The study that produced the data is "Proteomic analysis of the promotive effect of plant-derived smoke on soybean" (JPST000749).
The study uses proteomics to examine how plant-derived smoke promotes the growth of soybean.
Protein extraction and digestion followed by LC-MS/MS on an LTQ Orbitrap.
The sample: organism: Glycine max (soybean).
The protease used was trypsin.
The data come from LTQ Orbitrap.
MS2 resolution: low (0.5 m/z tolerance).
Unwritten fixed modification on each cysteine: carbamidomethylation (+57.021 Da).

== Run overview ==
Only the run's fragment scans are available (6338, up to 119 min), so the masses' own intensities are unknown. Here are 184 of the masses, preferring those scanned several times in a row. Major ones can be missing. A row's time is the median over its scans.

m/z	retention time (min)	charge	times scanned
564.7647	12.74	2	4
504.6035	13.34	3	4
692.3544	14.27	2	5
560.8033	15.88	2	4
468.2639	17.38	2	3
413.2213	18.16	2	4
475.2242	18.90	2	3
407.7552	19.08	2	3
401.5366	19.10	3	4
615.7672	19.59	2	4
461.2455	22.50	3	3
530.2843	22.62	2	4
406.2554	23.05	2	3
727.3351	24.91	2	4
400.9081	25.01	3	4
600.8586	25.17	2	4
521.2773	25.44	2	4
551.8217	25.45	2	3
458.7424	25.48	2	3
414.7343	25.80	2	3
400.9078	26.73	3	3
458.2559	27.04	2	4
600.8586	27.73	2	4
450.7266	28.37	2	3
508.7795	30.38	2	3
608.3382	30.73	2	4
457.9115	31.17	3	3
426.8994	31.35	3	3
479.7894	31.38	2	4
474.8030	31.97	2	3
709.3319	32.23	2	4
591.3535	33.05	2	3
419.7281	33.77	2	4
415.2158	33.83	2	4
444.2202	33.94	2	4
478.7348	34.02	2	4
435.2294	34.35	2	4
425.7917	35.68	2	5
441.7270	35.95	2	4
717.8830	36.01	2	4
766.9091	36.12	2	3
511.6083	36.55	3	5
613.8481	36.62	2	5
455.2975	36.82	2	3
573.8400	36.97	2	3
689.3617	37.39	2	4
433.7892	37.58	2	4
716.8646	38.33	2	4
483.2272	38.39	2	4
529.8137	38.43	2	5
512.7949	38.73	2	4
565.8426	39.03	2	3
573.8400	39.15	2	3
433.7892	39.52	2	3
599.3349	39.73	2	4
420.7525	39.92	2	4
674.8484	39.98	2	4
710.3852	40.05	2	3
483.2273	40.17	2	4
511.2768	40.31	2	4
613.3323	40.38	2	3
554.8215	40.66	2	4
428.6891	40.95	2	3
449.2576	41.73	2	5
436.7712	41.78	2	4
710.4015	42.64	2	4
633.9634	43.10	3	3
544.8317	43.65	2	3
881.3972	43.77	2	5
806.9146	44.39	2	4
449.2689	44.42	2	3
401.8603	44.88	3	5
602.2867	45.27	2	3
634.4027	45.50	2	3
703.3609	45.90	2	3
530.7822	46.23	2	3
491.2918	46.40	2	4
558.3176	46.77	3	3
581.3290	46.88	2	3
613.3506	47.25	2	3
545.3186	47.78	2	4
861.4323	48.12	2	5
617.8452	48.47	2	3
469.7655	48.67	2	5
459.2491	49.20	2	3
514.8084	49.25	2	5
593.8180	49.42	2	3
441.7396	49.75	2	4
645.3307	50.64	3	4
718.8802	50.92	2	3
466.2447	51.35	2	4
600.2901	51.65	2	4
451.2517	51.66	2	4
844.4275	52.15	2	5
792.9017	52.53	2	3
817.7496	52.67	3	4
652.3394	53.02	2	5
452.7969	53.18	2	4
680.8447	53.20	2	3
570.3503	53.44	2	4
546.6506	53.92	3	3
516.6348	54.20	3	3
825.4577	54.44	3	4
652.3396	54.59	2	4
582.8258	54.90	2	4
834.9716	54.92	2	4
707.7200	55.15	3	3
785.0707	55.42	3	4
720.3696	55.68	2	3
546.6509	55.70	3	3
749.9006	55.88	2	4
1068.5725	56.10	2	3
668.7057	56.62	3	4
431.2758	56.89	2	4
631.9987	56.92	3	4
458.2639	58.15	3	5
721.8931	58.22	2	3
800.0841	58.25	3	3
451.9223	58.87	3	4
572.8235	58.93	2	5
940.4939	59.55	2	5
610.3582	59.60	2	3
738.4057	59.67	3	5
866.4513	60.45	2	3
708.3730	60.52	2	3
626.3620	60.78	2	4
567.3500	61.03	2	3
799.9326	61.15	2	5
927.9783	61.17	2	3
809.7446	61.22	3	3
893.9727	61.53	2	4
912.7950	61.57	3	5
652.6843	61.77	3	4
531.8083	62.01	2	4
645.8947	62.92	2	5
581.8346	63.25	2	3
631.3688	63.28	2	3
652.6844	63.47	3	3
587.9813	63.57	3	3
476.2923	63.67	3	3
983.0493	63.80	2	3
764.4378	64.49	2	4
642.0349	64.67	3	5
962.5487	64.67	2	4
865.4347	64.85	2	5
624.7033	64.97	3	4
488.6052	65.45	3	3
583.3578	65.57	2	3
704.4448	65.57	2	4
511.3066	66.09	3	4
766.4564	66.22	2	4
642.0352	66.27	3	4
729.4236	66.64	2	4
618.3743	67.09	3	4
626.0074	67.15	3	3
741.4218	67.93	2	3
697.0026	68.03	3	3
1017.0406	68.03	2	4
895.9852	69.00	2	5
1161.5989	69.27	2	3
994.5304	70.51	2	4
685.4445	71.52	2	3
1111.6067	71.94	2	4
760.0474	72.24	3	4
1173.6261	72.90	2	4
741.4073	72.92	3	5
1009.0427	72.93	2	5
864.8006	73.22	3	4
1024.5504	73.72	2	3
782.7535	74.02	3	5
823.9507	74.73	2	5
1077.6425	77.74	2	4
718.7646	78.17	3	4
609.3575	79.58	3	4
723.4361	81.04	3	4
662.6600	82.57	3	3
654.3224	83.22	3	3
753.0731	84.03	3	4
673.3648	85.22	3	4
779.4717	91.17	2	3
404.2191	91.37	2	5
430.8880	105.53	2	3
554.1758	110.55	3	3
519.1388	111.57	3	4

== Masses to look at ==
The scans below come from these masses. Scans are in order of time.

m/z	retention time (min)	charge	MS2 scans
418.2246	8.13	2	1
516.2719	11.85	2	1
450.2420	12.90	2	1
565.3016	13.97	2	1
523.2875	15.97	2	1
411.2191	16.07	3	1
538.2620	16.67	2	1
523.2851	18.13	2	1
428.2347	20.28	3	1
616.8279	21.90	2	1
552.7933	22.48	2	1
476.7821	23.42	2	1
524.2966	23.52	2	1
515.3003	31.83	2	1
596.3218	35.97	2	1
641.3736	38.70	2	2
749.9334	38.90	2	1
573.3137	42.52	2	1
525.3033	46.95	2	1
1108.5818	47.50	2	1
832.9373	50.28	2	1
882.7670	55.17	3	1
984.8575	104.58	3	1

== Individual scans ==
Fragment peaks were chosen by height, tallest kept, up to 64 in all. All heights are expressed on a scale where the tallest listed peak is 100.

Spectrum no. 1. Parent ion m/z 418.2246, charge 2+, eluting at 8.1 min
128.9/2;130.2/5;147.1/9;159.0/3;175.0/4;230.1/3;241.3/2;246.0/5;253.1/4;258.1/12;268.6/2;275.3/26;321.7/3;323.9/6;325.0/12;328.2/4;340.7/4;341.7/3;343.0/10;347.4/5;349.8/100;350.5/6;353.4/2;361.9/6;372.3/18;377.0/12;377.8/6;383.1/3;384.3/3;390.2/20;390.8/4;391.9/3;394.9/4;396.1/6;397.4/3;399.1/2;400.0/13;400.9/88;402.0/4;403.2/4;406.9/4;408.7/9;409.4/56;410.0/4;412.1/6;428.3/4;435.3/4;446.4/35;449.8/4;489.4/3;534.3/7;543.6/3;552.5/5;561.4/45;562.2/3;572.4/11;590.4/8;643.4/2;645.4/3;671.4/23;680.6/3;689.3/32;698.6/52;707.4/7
Marked peaks: y6++ at 349.8, parent-H2O++ at 409.4, y6 at 698.6, y5 at 561.4, y4 at 446.4, b6 at 689.3, b2 at 275.3, b6-H2O at 671.4, b3 at 390.2, b3-H2O at 372.3, b5-H2O at 572.4, y1 at 147.1, b5 at 590.4, y1-NH3 at 130.2, y3 at 347.4, b4 at 489.4
Peptide call: HHDVTVK
Estimated confidence: 99%
Not ruled out: none

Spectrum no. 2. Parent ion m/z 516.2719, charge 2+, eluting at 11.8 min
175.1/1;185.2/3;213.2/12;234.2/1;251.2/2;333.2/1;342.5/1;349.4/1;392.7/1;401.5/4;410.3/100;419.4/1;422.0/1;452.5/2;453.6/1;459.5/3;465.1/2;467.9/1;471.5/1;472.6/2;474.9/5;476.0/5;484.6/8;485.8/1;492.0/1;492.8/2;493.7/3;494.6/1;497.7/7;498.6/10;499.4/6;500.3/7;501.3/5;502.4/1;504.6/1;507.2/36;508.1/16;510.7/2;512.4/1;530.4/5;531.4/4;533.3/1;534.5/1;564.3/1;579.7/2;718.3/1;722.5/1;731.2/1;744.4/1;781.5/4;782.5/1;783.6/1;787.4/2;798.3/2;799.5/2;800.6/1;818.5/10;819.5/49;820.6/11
Marked peaks: y9++ at 410.3, y9 at 819.5, parent-H2O++ at 507.2, b2 at 213.2, y9 13C at 820.6, a2 at 185.2, b9 at 798.3
Peptide call: LVPSAASGDSK
Estimated confidence: 95%
Not ruled out: none

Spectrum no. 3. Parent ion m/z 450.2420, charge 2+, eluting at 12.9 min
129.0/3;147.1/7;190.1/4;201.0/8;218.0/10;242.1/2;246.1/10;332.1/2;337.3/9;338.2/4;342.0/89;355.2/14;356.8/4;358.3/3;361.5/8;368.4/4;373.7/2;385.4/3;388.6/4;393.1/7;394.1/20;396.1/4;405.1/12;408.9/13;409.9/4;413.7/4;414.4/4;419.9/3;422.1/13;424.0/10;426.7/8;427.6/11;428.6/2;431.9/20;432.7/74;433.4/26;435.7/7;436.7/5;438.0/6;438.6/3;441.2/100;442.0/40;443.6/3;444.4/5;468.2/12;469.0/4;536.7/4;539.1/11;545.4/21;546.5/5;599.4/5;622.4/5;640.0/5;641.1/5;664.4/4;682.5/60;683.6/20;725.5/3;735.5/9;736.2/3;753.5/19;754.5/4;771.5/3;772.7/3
Marked peaks: parent-H2O++ at 441.2, y6++ at 342.0, y4 at 432.7, y6 at 682.5, y5 at 545.4, y6 13C at 683.6, b7 at 753.5, b3 at 355.2, y7++ at 422.1, b4 at 468.2, b5 at 539.1, b2 at 218.0, b7-H2O at 735.5, b3-H2O at 337.3, y3 at 361.5, y1 at 147.1, b6-H2O at 622.4, y5 13C at 546.5, b4 13C at 469.0, b7 13C at 754.5, y6-H2O at 664.4, a2 at 190.1
Peptide call: GCHIATLK
Estimated confidence: 99%
Not ruled out: none

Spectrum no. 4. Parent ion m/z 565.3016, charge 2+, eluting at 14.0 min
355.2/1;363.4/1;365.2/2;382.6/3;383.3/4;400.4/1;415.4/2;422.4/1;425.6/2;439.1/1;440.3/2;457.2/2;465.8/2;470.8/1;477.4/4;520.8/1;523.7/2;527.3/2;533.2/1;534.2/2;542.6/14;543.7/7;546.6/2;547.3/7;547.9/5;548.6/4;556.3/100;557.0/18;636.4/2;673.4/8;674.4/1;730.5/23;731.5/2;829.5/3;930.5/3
Marked peaks: parent-H2O++ at 556.3, y7 at 730.5, y6 at 673.4, y4 at 477.4, b4-NH3 at 383.3, y9 at 930.5, y8 at 829.5, y8++ at 415.4, b7-NH3 at 636.4, b5-NH3 at 440.3, y7 13C at 731.5, y6 13C at 674.4
Peptide call: QATVGPVNTSR
Estimated confidence: 99%
Not ruled out: none

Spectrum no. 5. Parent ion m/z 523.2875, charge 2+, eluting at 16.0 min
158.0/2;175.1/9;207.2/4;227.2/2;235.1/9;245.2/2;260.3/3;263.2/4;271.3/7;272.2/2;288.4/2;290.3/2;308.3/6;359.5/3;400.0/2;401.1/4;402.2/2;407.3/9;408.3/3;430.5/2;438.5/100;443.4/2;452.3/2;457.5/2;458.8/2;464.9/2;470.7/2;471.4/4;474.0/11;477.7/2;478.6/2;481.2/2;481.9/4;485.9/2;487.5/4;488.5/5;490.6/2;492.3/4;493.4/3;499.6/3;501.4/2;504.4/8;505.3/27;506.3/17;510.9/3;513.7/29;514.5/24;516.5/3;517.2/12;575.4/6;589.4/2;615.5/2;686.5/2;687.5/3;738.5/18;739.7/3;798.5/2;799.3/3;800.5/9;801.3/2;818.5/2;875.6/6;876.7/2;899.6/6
Marked peaks: y7++ at 438.5, y6 at 738.5, y8++ at 474.0, b7 at 800.5, b3 at 308.3, b8 at 899.6, y7 at 875.6, y5 at 575.4, y4 at 488.5, y6 13C at 739.7, y3 at 359.5, b6 at 687.5, b7 13C at 801.3, y5++ at 288.4, y7 13C at 876.7
Peptide call: VAHYSEIVK
Estimated confidence: 99%
Not ruled out: none

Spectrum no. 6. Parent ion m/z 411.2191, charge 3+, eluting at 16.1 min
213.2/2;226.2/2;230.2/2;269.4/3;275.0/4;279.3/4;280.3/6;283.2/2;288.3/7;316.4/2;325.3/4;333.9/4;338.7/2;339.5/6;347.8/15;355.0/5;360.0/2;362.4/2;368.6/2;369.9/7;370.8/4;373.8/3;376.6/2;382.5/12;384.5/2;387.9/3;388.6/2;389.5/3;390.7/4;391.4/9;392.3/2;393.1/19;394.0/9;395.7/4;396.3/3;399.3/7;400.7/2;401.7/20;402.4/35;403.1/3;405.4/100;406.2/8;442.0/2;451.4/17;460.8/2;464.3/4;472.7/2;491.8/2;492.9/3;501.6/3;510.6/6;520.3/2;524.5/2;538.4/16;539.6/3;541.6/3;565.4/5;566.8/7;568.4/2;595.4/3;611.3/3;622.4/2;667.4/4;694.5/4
Marked peaks: parent-H2O+++ at 405.4, y3 at 451.4, y4 at 538.4, b6++ at 347.8, b7-H2O++ at 382.5, b7++ at 391.4, y2 at 288.3, b5 at 565.4, y5 at 667.4, b6 at 694.5, y4 13C at 539.6, b2 at 213.2
Peptide call: VLHSQESYIR
Estimated confidence: 99%
Not ruled out: none

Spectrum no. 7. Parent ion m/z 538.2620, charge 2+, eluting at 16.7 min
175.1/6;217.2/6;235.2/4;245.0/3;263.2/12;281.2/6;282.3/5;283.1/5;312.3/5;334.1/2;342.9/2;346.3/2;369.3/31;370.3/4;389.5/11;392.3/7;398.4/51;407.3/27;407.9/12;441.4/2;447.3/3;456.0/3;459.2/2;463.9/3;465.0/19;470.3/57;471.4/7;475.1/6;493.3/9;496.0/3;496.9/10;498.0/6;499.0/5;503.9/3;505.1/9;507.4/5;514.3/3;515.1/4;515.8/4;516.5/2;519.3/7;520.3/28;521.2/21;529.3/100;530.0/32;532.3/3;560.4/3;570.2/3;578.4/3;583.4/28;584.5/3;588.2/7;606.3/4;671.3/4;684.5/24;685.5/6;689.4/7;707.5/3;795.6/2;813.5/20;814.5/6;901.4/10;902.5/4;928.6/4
Marked peaks: parent-H2O++ at 529.3, y4 at 470.3, y7-H2O++ at 398.4, y3 at 369.3, y5 at 583.4, y7++ at 407.3, y6 at 684.5, y7 at 813.5, y8++ at 465.0, b2 at 263.2, b8 at 901.4, b4 at 493.3, b3 at 392.3, b6-H2O at 689.4, y4 13C at 471.4, y6 13C at 685.5, y7 13C at 814.5, y2 at 312.3, b5 at 606.3, b8 13C at 902.5, a2 at 235.2, y3 13C at 370.3, y8 at 928.6, b6 at 707.5, y5 13C at 584.5, a5 at 578.4, y7-H2O at 795.6
Peptide call: FDETLTGHR
Estimated confidence: 99%
Not ruled out: none

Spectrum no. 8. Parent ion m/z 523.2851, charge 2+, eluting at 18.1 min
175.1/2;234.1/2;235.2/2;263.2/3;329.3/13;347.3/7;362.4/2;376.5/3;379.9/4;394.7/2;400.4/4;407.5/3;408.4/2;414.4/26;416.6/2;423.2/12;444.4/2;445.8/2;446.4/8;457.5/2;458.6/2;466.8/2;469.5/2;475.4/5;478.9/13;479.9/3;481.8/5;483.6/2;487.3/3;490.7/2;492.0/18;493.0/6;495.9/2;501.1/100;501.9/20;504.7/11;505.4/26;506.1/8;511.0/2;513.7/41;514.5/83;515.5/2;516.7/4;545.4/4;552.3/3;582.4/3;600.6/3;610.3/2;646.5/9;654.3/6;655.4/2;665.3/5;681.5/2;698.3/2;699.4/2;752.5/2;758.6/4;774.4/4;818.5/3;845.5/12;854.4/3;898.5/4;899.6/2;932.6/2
Marked peaks: parent-H2O++ at 514.5, y9-H2O++ at 414.4, b4 at 329.3, y9 at 845.5, y9++ at 423.2, y6 at 646.5, y4 at 446.4, y3 at 347.3, y5 at 545.4, y8 at 774.4, b5 at 400.4, b7-H2O at 582.4, b8-H2O at 681.5, y10 at 932.6, y10++ at 466.8
Peptide call: ISAGATVVGDR
Estimated confidence: 99%
Not ruled out: none

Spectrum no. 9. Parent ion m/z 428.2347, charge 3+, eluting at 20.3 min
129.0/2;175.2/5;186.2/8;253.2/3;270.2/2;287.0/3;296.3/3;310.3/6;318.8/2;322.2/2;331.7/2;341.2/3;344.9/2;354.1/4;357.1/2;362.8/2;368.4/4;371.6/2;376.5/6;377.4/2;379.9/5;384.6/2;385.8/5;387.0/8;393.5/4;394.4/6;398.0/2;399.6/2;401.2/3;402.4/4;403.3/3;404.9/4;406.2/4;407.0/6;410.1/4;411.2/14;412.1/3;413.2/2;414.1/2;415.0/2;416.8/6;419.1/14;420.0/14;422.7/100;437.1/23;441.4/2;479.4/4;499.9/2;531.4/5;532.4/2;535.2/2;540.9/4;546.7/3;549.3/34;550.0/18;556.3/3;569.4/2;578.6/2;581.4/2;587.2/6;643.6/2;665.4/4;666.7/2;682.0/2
Marked peaks: parent-H2O+++ at 422.7, y9++ at 549.3, y7++ at 437.1, b4 at 411.2, b2 at 186.2, y4 at 531.4, y1 at 175.2, y3 at 402.4, b4 13C at 412.1, y4 13C at 532.4
Peptide call: GKPQPPFEQVR
Estimated confidence: 95%
Not ruled out: none

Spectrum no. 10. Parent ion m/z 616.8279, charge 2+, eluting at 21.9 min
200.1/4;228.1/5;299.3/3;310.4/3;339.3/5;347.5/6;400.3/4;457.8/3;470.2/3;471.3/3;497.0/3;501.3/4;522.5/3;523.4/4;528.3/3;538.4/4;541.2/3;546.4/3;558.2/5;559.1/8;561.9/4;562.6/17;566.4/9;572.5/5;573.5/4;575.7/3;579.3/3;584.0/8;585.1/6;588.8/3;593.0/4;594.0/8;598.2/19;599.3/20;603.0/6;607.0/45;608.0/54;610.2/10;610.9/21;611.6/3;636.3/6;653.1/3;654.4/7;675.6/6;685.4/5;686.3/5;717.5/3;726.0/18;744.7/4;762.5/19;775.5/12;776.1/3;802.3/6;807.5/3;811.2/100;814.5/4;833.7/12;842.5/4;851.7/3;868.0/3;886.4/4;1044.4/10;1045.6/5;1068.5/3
Marked peaks: parent-H2O++ at 608.0, y7 at 762.5, y5 at 562.6, y8 at 833.7, b7-NH3 at 654.4, y6 at 675.6, y3 at 347.5, y7-H2O at 744.7, b4 at 400.3
Peptide call: LGNDASISQSIK
Estimated confidence: 90%
Not ruled out: none

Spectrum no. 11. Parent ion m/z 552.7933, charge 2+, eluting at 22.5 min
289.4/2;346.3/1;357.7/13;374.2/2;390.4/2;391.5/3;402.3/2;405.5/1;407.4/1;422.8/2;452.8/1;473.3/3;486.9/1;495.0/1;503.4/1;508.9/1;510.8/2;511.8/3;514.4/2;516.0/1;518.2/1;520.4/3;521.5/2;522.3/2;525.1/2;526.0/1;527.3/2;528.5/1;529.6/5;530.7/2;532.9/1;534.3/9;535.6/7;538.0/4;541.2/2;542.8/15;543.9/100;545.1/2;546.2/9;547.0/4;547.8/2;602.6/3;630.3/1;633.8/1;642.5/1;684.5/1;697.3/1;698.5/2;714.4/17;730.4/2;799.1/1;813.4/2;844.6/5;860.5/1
Marked peaks: parent-H2O++ at 543.9, y7 at 844.6, y4 at 473.3, y5 at 602.6
Peptide call: FLNQEAINR
Estimated confidence: 85%
Not ruled out: none

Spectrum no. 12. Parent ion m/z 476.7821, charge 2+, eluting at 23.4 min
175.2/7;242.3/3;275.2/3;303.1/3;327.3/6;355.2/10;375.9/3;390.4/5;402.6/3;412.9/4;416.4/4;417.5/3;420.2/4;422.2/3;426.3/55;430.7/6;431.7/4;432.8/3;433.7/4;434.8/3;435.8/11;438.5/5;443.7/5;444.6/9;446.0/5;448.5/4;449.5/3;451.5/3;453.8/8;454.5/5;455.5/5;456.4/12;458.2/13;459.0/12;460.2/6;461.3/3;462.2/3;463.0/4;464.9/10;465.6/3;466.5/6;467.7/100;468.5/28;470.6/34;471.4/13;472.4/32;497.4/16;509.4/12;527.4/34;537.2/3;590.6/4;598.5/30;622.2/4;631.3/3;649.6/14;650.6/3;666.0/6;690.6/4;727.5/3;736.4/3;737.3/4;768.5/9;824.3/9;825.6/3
Marked peaks: parent-H2O++ at 467.7, b4 at 426.3, y5 at 527.4, y6 at 598.5, y5-H2O at 509.4, b3 at 355.2, y8 at 824.3, a3 at 327.3, y3 at 303.1
Peptide call: QLLASHGVK
Estimated confidence: 75%
Not ruled out: KLIENHAK (confidence 5%)

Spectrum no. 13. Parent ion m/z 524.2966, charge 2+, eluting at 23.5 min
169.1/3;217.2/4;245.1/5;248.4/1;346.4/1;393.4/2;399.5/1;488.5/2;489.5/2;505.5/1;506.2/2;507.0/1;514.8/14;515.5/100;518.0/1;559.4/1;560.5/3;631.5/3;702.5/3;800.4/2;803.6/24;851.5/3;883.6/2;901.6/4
Marked peaks: parent-H2O++ at 515.5, y8 at 803.6, b2 at 245.1, b9 at 901.6, a2 at 217.2, y6 at 631.5, y5 at 560.5, y7 at 702.5, b8 at 800.4, b6 at 559.4
Peptide call: IMTAAAQLTK
Estimated confidence: 99%
Not ruled out: none

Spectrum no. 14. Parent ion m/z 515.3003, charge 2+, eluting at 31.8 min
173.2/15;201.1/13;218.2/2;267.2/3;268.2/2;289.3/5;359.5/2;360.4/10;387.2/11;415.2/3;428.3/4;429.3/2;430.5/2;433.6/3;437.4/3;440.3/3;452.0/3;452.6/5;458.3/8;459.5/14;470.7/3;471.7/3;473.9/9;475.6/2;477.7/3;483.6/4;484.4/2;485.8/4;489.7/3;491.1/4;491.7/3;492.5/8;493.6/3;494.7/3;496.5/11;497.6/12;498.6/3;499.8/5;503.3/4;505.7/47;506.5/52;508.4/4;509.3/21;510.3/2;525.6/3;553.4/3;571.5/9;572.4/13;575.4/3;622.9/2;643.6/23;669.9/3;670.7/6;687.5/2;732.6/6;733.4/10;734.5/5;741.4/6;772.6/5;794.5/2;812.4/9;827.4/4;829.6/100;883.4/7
Marked peaks: y9 at 829.6, parent-H2O++ at 506.5, y7 at 643.6, a2 at 173.2, y5 at 459.5, y6 at 572.4, b2 at 201.1, b4 at 387.2, y4 at 360.4, b6 at 571.5, b9 at 812.4, b5 at 458.3, b8 at 741.4, y3 at 289.3, y8 at 772.6, b6-H2O at 553.4, b5-H2O at 440.3, y2 at 218.2, b9-H2O at 794.5
Peptide call: SLGEAIVAAAK
Estimated confidence: 99%
Not ruled out: none

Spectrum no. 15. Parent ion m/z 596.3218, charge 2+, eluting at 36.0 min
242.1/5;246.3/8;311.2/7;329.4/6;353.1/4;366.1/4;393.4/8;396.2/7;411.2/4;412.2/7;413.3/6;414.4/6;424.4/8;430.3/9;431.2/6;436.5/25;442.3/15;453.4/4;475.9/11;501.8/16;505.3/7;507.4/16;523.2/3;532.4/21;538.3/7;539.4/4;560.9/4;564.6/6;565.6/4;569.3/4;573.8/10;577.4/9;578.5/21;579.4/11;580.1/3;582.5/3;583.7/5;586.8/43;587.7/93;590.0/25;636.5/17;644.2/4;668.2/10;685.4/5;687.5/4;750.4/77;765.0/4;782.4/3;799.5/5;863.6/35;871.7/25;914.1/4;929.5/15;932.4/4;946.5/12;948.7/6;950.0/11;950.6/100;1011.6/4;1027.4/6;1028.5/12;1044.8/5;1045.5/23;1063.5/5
Marked peaks: y8 at 950.6, parent-H2O++ at 587.7, y6 at 750.4, y7 at 863.6, b10 at 1045.5, y9++ at 532.4, y5 at 636.5, y4 at 507.4, b5 at 442.3, b9-NH3 at 929.5, b10-NH3 at 1028.5, b9 at 946.5, y8++ at 475.9, y2 at 246.3, y3 at 393.4, b5-H2O at 424.4, b4-H2O at 311.2, b6-H2O at 538.3, b4 at 329.4, b3 at 242.1, y9 at 1063.5, b7 at 685.4, b8 at 799.5, y10++ at 560.9, b8-NH3 at 782.4
Peptide call: AGISLNENFVK
Estimated confidence: 99%
Not ruled out: none

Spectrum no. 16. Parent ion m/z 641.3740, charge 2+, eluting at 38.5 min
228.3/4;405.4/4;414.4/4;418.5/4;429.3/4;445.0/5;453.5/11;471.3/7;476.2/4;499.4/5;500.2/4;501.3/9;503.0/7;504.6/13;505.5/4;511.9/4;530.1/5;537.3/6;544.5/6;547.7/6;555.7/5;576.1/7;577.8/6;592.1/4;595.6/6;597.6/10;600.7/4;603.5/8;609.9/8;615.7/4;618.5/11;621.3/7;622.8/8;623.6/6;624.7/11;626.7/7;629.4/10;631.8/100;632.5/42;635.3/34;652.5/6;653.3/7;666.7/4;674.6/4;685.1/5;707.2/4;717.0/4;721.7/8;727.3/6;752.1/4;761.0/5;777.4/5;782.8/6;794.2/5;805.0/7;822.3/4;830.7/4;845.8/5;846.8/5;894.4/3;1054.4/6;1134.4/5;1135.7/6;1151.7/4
Marked peaks: no assignments
Peptide call: unassigned

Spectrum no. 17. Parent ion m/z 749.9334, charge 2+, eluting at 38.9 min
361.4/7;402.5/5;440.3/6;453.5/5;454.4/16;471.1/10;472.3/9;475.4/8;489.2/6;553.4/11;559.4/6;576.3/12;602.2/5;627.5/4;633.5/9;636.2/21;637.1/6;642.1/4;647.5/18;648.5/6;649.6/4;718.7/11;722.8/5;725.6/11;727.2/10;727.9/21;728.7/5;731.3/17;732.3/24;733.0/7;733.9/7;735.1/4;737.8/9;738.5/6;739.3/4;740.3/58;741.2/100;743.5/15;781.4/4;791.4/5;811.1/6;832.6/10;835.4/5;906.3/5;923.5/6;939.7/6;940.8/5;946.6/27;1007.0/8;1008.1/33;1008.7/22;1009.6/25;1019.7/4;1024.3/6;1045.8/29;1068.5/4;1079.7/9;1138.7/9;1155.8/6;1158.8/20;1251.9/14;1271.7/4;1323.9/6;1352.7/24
Marked peaks: parent-H2O++ at 741.2, y10 at 1045.8, y9 at 946.6, b13 at 1352.7, y11 at 1158.8, y6 at 647.5, b4 at 454.4, b12 at 1251.9, y5 at 576.3, y7 at 718.7, b5 at 553.4, y8 at 832.6, b11 at 1138.7, y4 at 475.4, y3 at 361.4, y5-NH3 at 559.4, y6 13C at 648.5, b9 at 923.5, b7 at 781.4
Peptide call: LNILVNNAATNITK
Estimated confidence: 99%
Not ruled out: none

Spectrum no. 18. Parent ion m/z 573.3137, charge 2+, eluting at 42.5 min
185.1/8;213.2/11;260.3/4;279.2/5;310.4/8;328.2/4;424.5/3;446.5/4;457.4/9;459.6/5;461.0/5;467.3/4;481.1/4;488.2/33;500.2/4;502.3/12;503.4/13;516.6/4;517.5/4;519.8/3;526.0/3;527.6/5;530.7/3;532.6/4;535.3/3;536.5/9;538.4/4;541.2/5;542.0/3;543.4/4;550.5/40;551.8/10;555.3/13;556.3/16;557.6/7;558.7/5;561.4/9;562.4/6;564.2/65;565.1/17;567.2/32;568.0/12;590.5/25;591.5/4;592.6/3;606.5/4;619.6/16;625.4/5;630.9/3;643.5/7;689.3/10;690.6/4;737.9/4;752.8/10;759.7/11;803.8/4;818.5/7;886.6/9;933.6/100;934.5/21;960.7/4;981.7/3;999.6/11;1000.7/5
Marked peaks: y8 at 933.6, parent-H2O++ at 564.2, y5 at 590.5, y8 13C at 934.5, b5 at 556.3, y4 at 503.4, b9 at 999.6, b2 at 213.2, y6 at 689.3, b8 at 886.6, b4 at 457.4, b3-H2O at 310.4, a2 at 185.1, y7 at 818.5, b6 at 643.5, b6-H2O at 625.4, b9 13C at 1000.7, y2 at 260.3, y8++ at 467.3, y5 13C at 591.5, y3 at 446.5, b3 at 328.2, b5-H2O at 538.4, b9-H2O at 981.7
Peptide call: LVDEVSGWLK
Estimated confidence: 99%
Not ruled out: none

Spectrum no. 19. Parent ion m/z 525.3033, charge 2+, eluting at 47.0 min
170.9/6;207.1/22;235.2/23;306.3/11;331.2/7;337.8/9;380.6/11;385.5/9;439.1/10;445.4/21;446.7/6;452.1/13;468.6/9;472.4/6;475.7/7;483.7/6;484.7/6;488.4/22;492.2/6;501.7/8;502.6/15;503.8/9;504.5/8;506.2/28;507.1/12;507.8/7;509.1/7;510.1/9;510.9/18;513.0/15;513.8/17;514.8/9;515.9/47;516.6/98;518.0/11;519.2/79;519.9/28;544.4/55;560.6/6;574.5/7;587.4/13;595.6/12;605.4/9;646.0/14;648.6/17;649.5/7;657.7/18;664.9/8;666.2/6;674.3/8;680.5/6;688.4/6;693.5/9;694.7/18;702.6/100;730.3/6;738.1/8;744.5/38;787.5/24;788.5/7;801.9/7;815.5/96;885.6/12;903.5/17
Marked peaks: parent-H2O++ at 516.6, y8 at 815.5, y5 at 544.4, y7 at 744.5, b5 at 506.2, b2 at 235.2, a2 at 207.1, y4 at 445.4, b9 at 903.5, b6-H2O at 587.4, b5 13C at 507.1, b3 at 306.3, b6 at 605.4, y3 at 331.2
Peptide call: SFASIVNALK
Estimated confidence: 99%
Not ruled out: none

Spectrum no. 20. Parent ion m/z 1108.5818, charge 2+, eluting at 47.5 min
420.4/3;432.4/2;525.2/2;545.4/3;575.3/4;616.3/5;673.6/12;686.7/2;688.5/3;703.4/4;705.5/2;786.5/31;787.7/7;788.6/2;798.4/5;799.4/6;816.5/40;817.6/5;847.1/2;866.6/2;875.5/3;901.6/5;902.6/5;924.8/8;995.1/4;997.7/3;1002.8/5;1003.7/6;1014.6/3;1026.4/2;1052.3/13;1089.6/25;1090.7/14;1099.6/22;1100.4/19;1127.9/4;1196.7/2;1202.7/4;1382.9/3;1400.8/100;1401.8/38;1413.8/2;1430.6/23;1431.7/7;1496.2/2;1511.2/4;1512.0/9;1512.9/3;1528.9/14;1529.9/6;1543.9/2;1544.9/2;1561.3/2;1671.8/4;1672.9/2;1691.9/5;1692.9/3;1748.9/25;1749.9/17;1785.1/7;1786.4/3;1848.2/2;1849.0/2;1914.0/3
Marked peaks: y13 at 1400.8, b8 at 816.5, y13 13C at 1401.8, y7 at 786.5, y16 at 1748.9, y10 at 1089.6, b14 at 1430.6, parent-H2O++ at 1099.6, y16 13C at 1749.9, y14 at 1528.9, y10 13C at 1090.7, y20++ at 1052.3, y17++ at 924.8, b18 at 1785.1, b14 13C at 1431.7, y19++ at 1003.7, b8-NH3 at 799.4, y14 13C at 1529.9, y15 at 1691.9, y5 at 616.3, b8 13C at 817.6, b8-H2O at 798.4, y8 at 901.6, y11 at 1202.7, b17 at 1671.8, b10 at 1014.6, b7 at 688.5, y15 13C at 1692.9, y13-H2O at 1382.9, b12-H2O at 1196.7, b17 13C at 1672.9, b15 13C at 1544.9, b15 at 1543.9, b14-NH3 at 1413.8
Peptide call: IPSAVGYQPTLSTDLGALQER
Estimated confidence: 99%
Not ruled out: none

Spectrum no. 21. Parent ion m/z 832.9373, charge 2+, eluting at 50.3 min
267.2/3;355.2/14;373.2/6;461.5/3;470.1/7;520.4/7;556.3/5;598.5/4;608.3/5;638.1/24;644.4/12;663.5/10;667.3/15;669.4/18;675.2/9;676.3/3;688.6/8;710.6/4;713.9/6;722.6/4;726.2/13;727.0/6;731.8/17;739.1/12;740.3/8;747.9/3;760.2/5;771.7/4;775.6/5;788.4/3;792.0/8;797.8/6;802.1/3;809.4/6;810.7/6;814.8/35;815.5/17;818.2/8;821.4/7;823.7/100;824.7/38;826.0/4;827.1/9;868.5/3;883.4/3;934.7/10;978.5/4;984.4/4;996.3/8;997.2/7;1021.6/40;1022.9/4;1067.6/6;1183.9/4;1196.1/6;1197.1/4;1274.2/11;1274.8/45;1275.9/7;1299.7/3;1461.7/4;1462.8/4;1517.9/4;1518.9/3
Marked peaks: parent-H2O++ at 823.7, y13 at 1274.8, y10 at 1021.6, y13++ at 638.1, b7 at 644.4, y9 at 934.7, y6 at 663.5, y14++ at 688.6, y13 13C at 1275.9, b16 at 1518.9
Peptide call: MASTPGVSASLFNALAK
Estimated confidence: 99%
Not ruled out: none

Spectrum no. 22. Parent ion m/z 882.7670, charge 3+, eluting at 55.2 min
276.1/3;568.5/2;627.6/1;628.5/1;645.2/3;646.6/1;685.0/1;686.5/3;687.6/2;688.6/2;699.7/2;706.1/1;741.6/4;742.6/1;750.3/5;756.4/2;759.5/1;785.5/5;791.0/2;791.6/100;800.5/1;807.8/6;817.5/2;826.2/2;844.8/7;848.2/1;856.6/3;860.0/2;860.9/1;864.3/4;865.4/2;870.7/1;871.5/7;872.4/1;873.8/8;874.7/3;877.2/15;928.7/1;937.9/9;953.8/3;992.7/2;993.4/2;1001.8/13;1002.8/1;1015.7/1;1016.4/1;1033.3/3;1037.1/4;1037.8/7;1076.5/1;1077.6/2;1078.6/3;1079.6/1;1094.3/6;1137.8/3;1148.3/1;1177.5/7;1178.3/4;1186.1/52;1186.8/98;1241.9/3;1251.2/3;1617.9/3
Marked peaks: y22++ at 1186.1, parent-H2O+++ at 877.2, y18++ at 1001.8, y17++ at 937.9, y23+++ at 844.8, y15++ at 807.8, y20++ at 1094.3, y14++ at 750.3, y19++ at 1037.1, y16++ at 864.3, y7 at 741.6, y8 at 856.6, b2 at 276.1, b17++ at 953.8, b9 at 1033.3, b6 at 645.2, y11++ at 568.5, y13++ at 699.7, y7 13C at 742.6
Peptide call: DCPSNAQFLDTYVHAADGTPLLIK
Estimated confidence: 99%
Not ruled out: none

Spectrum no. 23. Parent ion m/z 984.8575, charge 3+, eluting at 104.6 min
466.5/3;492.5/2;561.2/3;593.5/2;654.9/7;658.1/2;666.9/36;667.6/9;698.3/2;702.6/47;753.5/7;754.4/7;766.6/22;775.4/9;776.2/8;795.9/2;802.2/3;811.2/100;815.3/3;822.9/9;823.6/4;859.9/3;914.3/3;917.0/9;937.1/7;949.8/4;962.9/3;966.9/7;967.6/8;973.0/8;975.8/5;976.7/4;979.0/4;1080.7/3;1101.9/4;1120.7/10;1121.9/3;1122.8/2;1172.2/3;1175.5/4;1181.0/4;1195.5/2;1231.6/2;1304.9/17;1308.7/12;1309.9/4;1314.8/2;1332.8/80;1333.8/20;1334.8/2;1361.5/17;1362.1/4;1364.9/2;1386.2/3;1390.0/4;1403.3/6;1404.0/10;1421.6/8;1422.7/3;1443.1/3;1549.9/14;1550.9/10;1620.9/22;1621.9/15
Marked peaks: b14++ at 811.2, y12 at 1332.8, y13++ at 702.6, y12++ at 666.9, b14 at 1620.9, y14++ or b13-H2O++ at 766.6, y12 13C at 1333.8, b24++ at 1361.5, b23++ at 1304.9, b14 13C at 1621.9, b13 at 1549.9, b11 at 1308.7, y10 at 1120.7, b13 13C at 1550.9, y13 or b12-H2O at 1404.0, b16++ at 917.0, b13++ at 775.4, y15++ at 822.9, b8 at 967.6, b11++ at 654.9, y17++ at 937.1, b25++ at 1390.0, b11 13C at 1309.9, b21++ at 1181.0, y21++ at 1175.5, y10 13C at 1121.9, b9 at 1080.7, y5 at 593.5, y4 at 492.5
Peptide call: VLEMMHLLLDILQAPDPSTLETFLGR
Estimated confidence: 50%
Not ruled out: VLEMMHLLLDLLQAPDPSTLETFLGR (confidence 50%)

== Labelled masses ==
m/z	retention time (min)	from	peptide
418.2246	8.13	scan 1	HHDVTVK
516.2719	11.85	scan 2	LVPSAASGDSK
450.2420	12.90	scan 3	GCHIATLK
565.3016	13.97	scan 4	QATVGPVNTSR
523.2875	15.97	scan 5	VAHYSEIVK
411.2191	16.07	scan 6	VLHSQESYIR
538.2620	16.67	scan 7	FDETLTGHR
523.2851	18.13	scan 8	ISAGATVVGDR
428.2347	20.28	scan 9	GKPQPPFEQVR
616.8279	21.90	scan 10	LGNDASISQSIK
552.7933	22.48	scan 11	FLNQEAINR
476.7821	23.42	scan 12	QLLASHGVK (uncertain)
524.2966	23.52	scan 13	IMTAAAQLTK
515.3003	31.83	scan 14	SLGEAIVAAAK
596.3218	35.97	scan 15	AGISLNENFVK
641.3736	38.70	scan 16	no label
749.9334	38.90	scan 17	LNILVNNAATNITK
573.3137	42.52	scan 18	LVDEVSGWLK
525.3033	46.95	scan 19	SFASIVNALK
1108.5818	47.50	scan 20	IPSAVGYQPTLSTDLGALQER
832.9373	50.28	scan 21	MASTPGVSASLFNALAK
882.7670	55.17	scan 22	DCPSNAQFLDTYVHAADGTPLLIK
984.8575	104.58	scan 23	VLEMMHLLLDILQAPDPSTLETFLGR (I or L uncertain)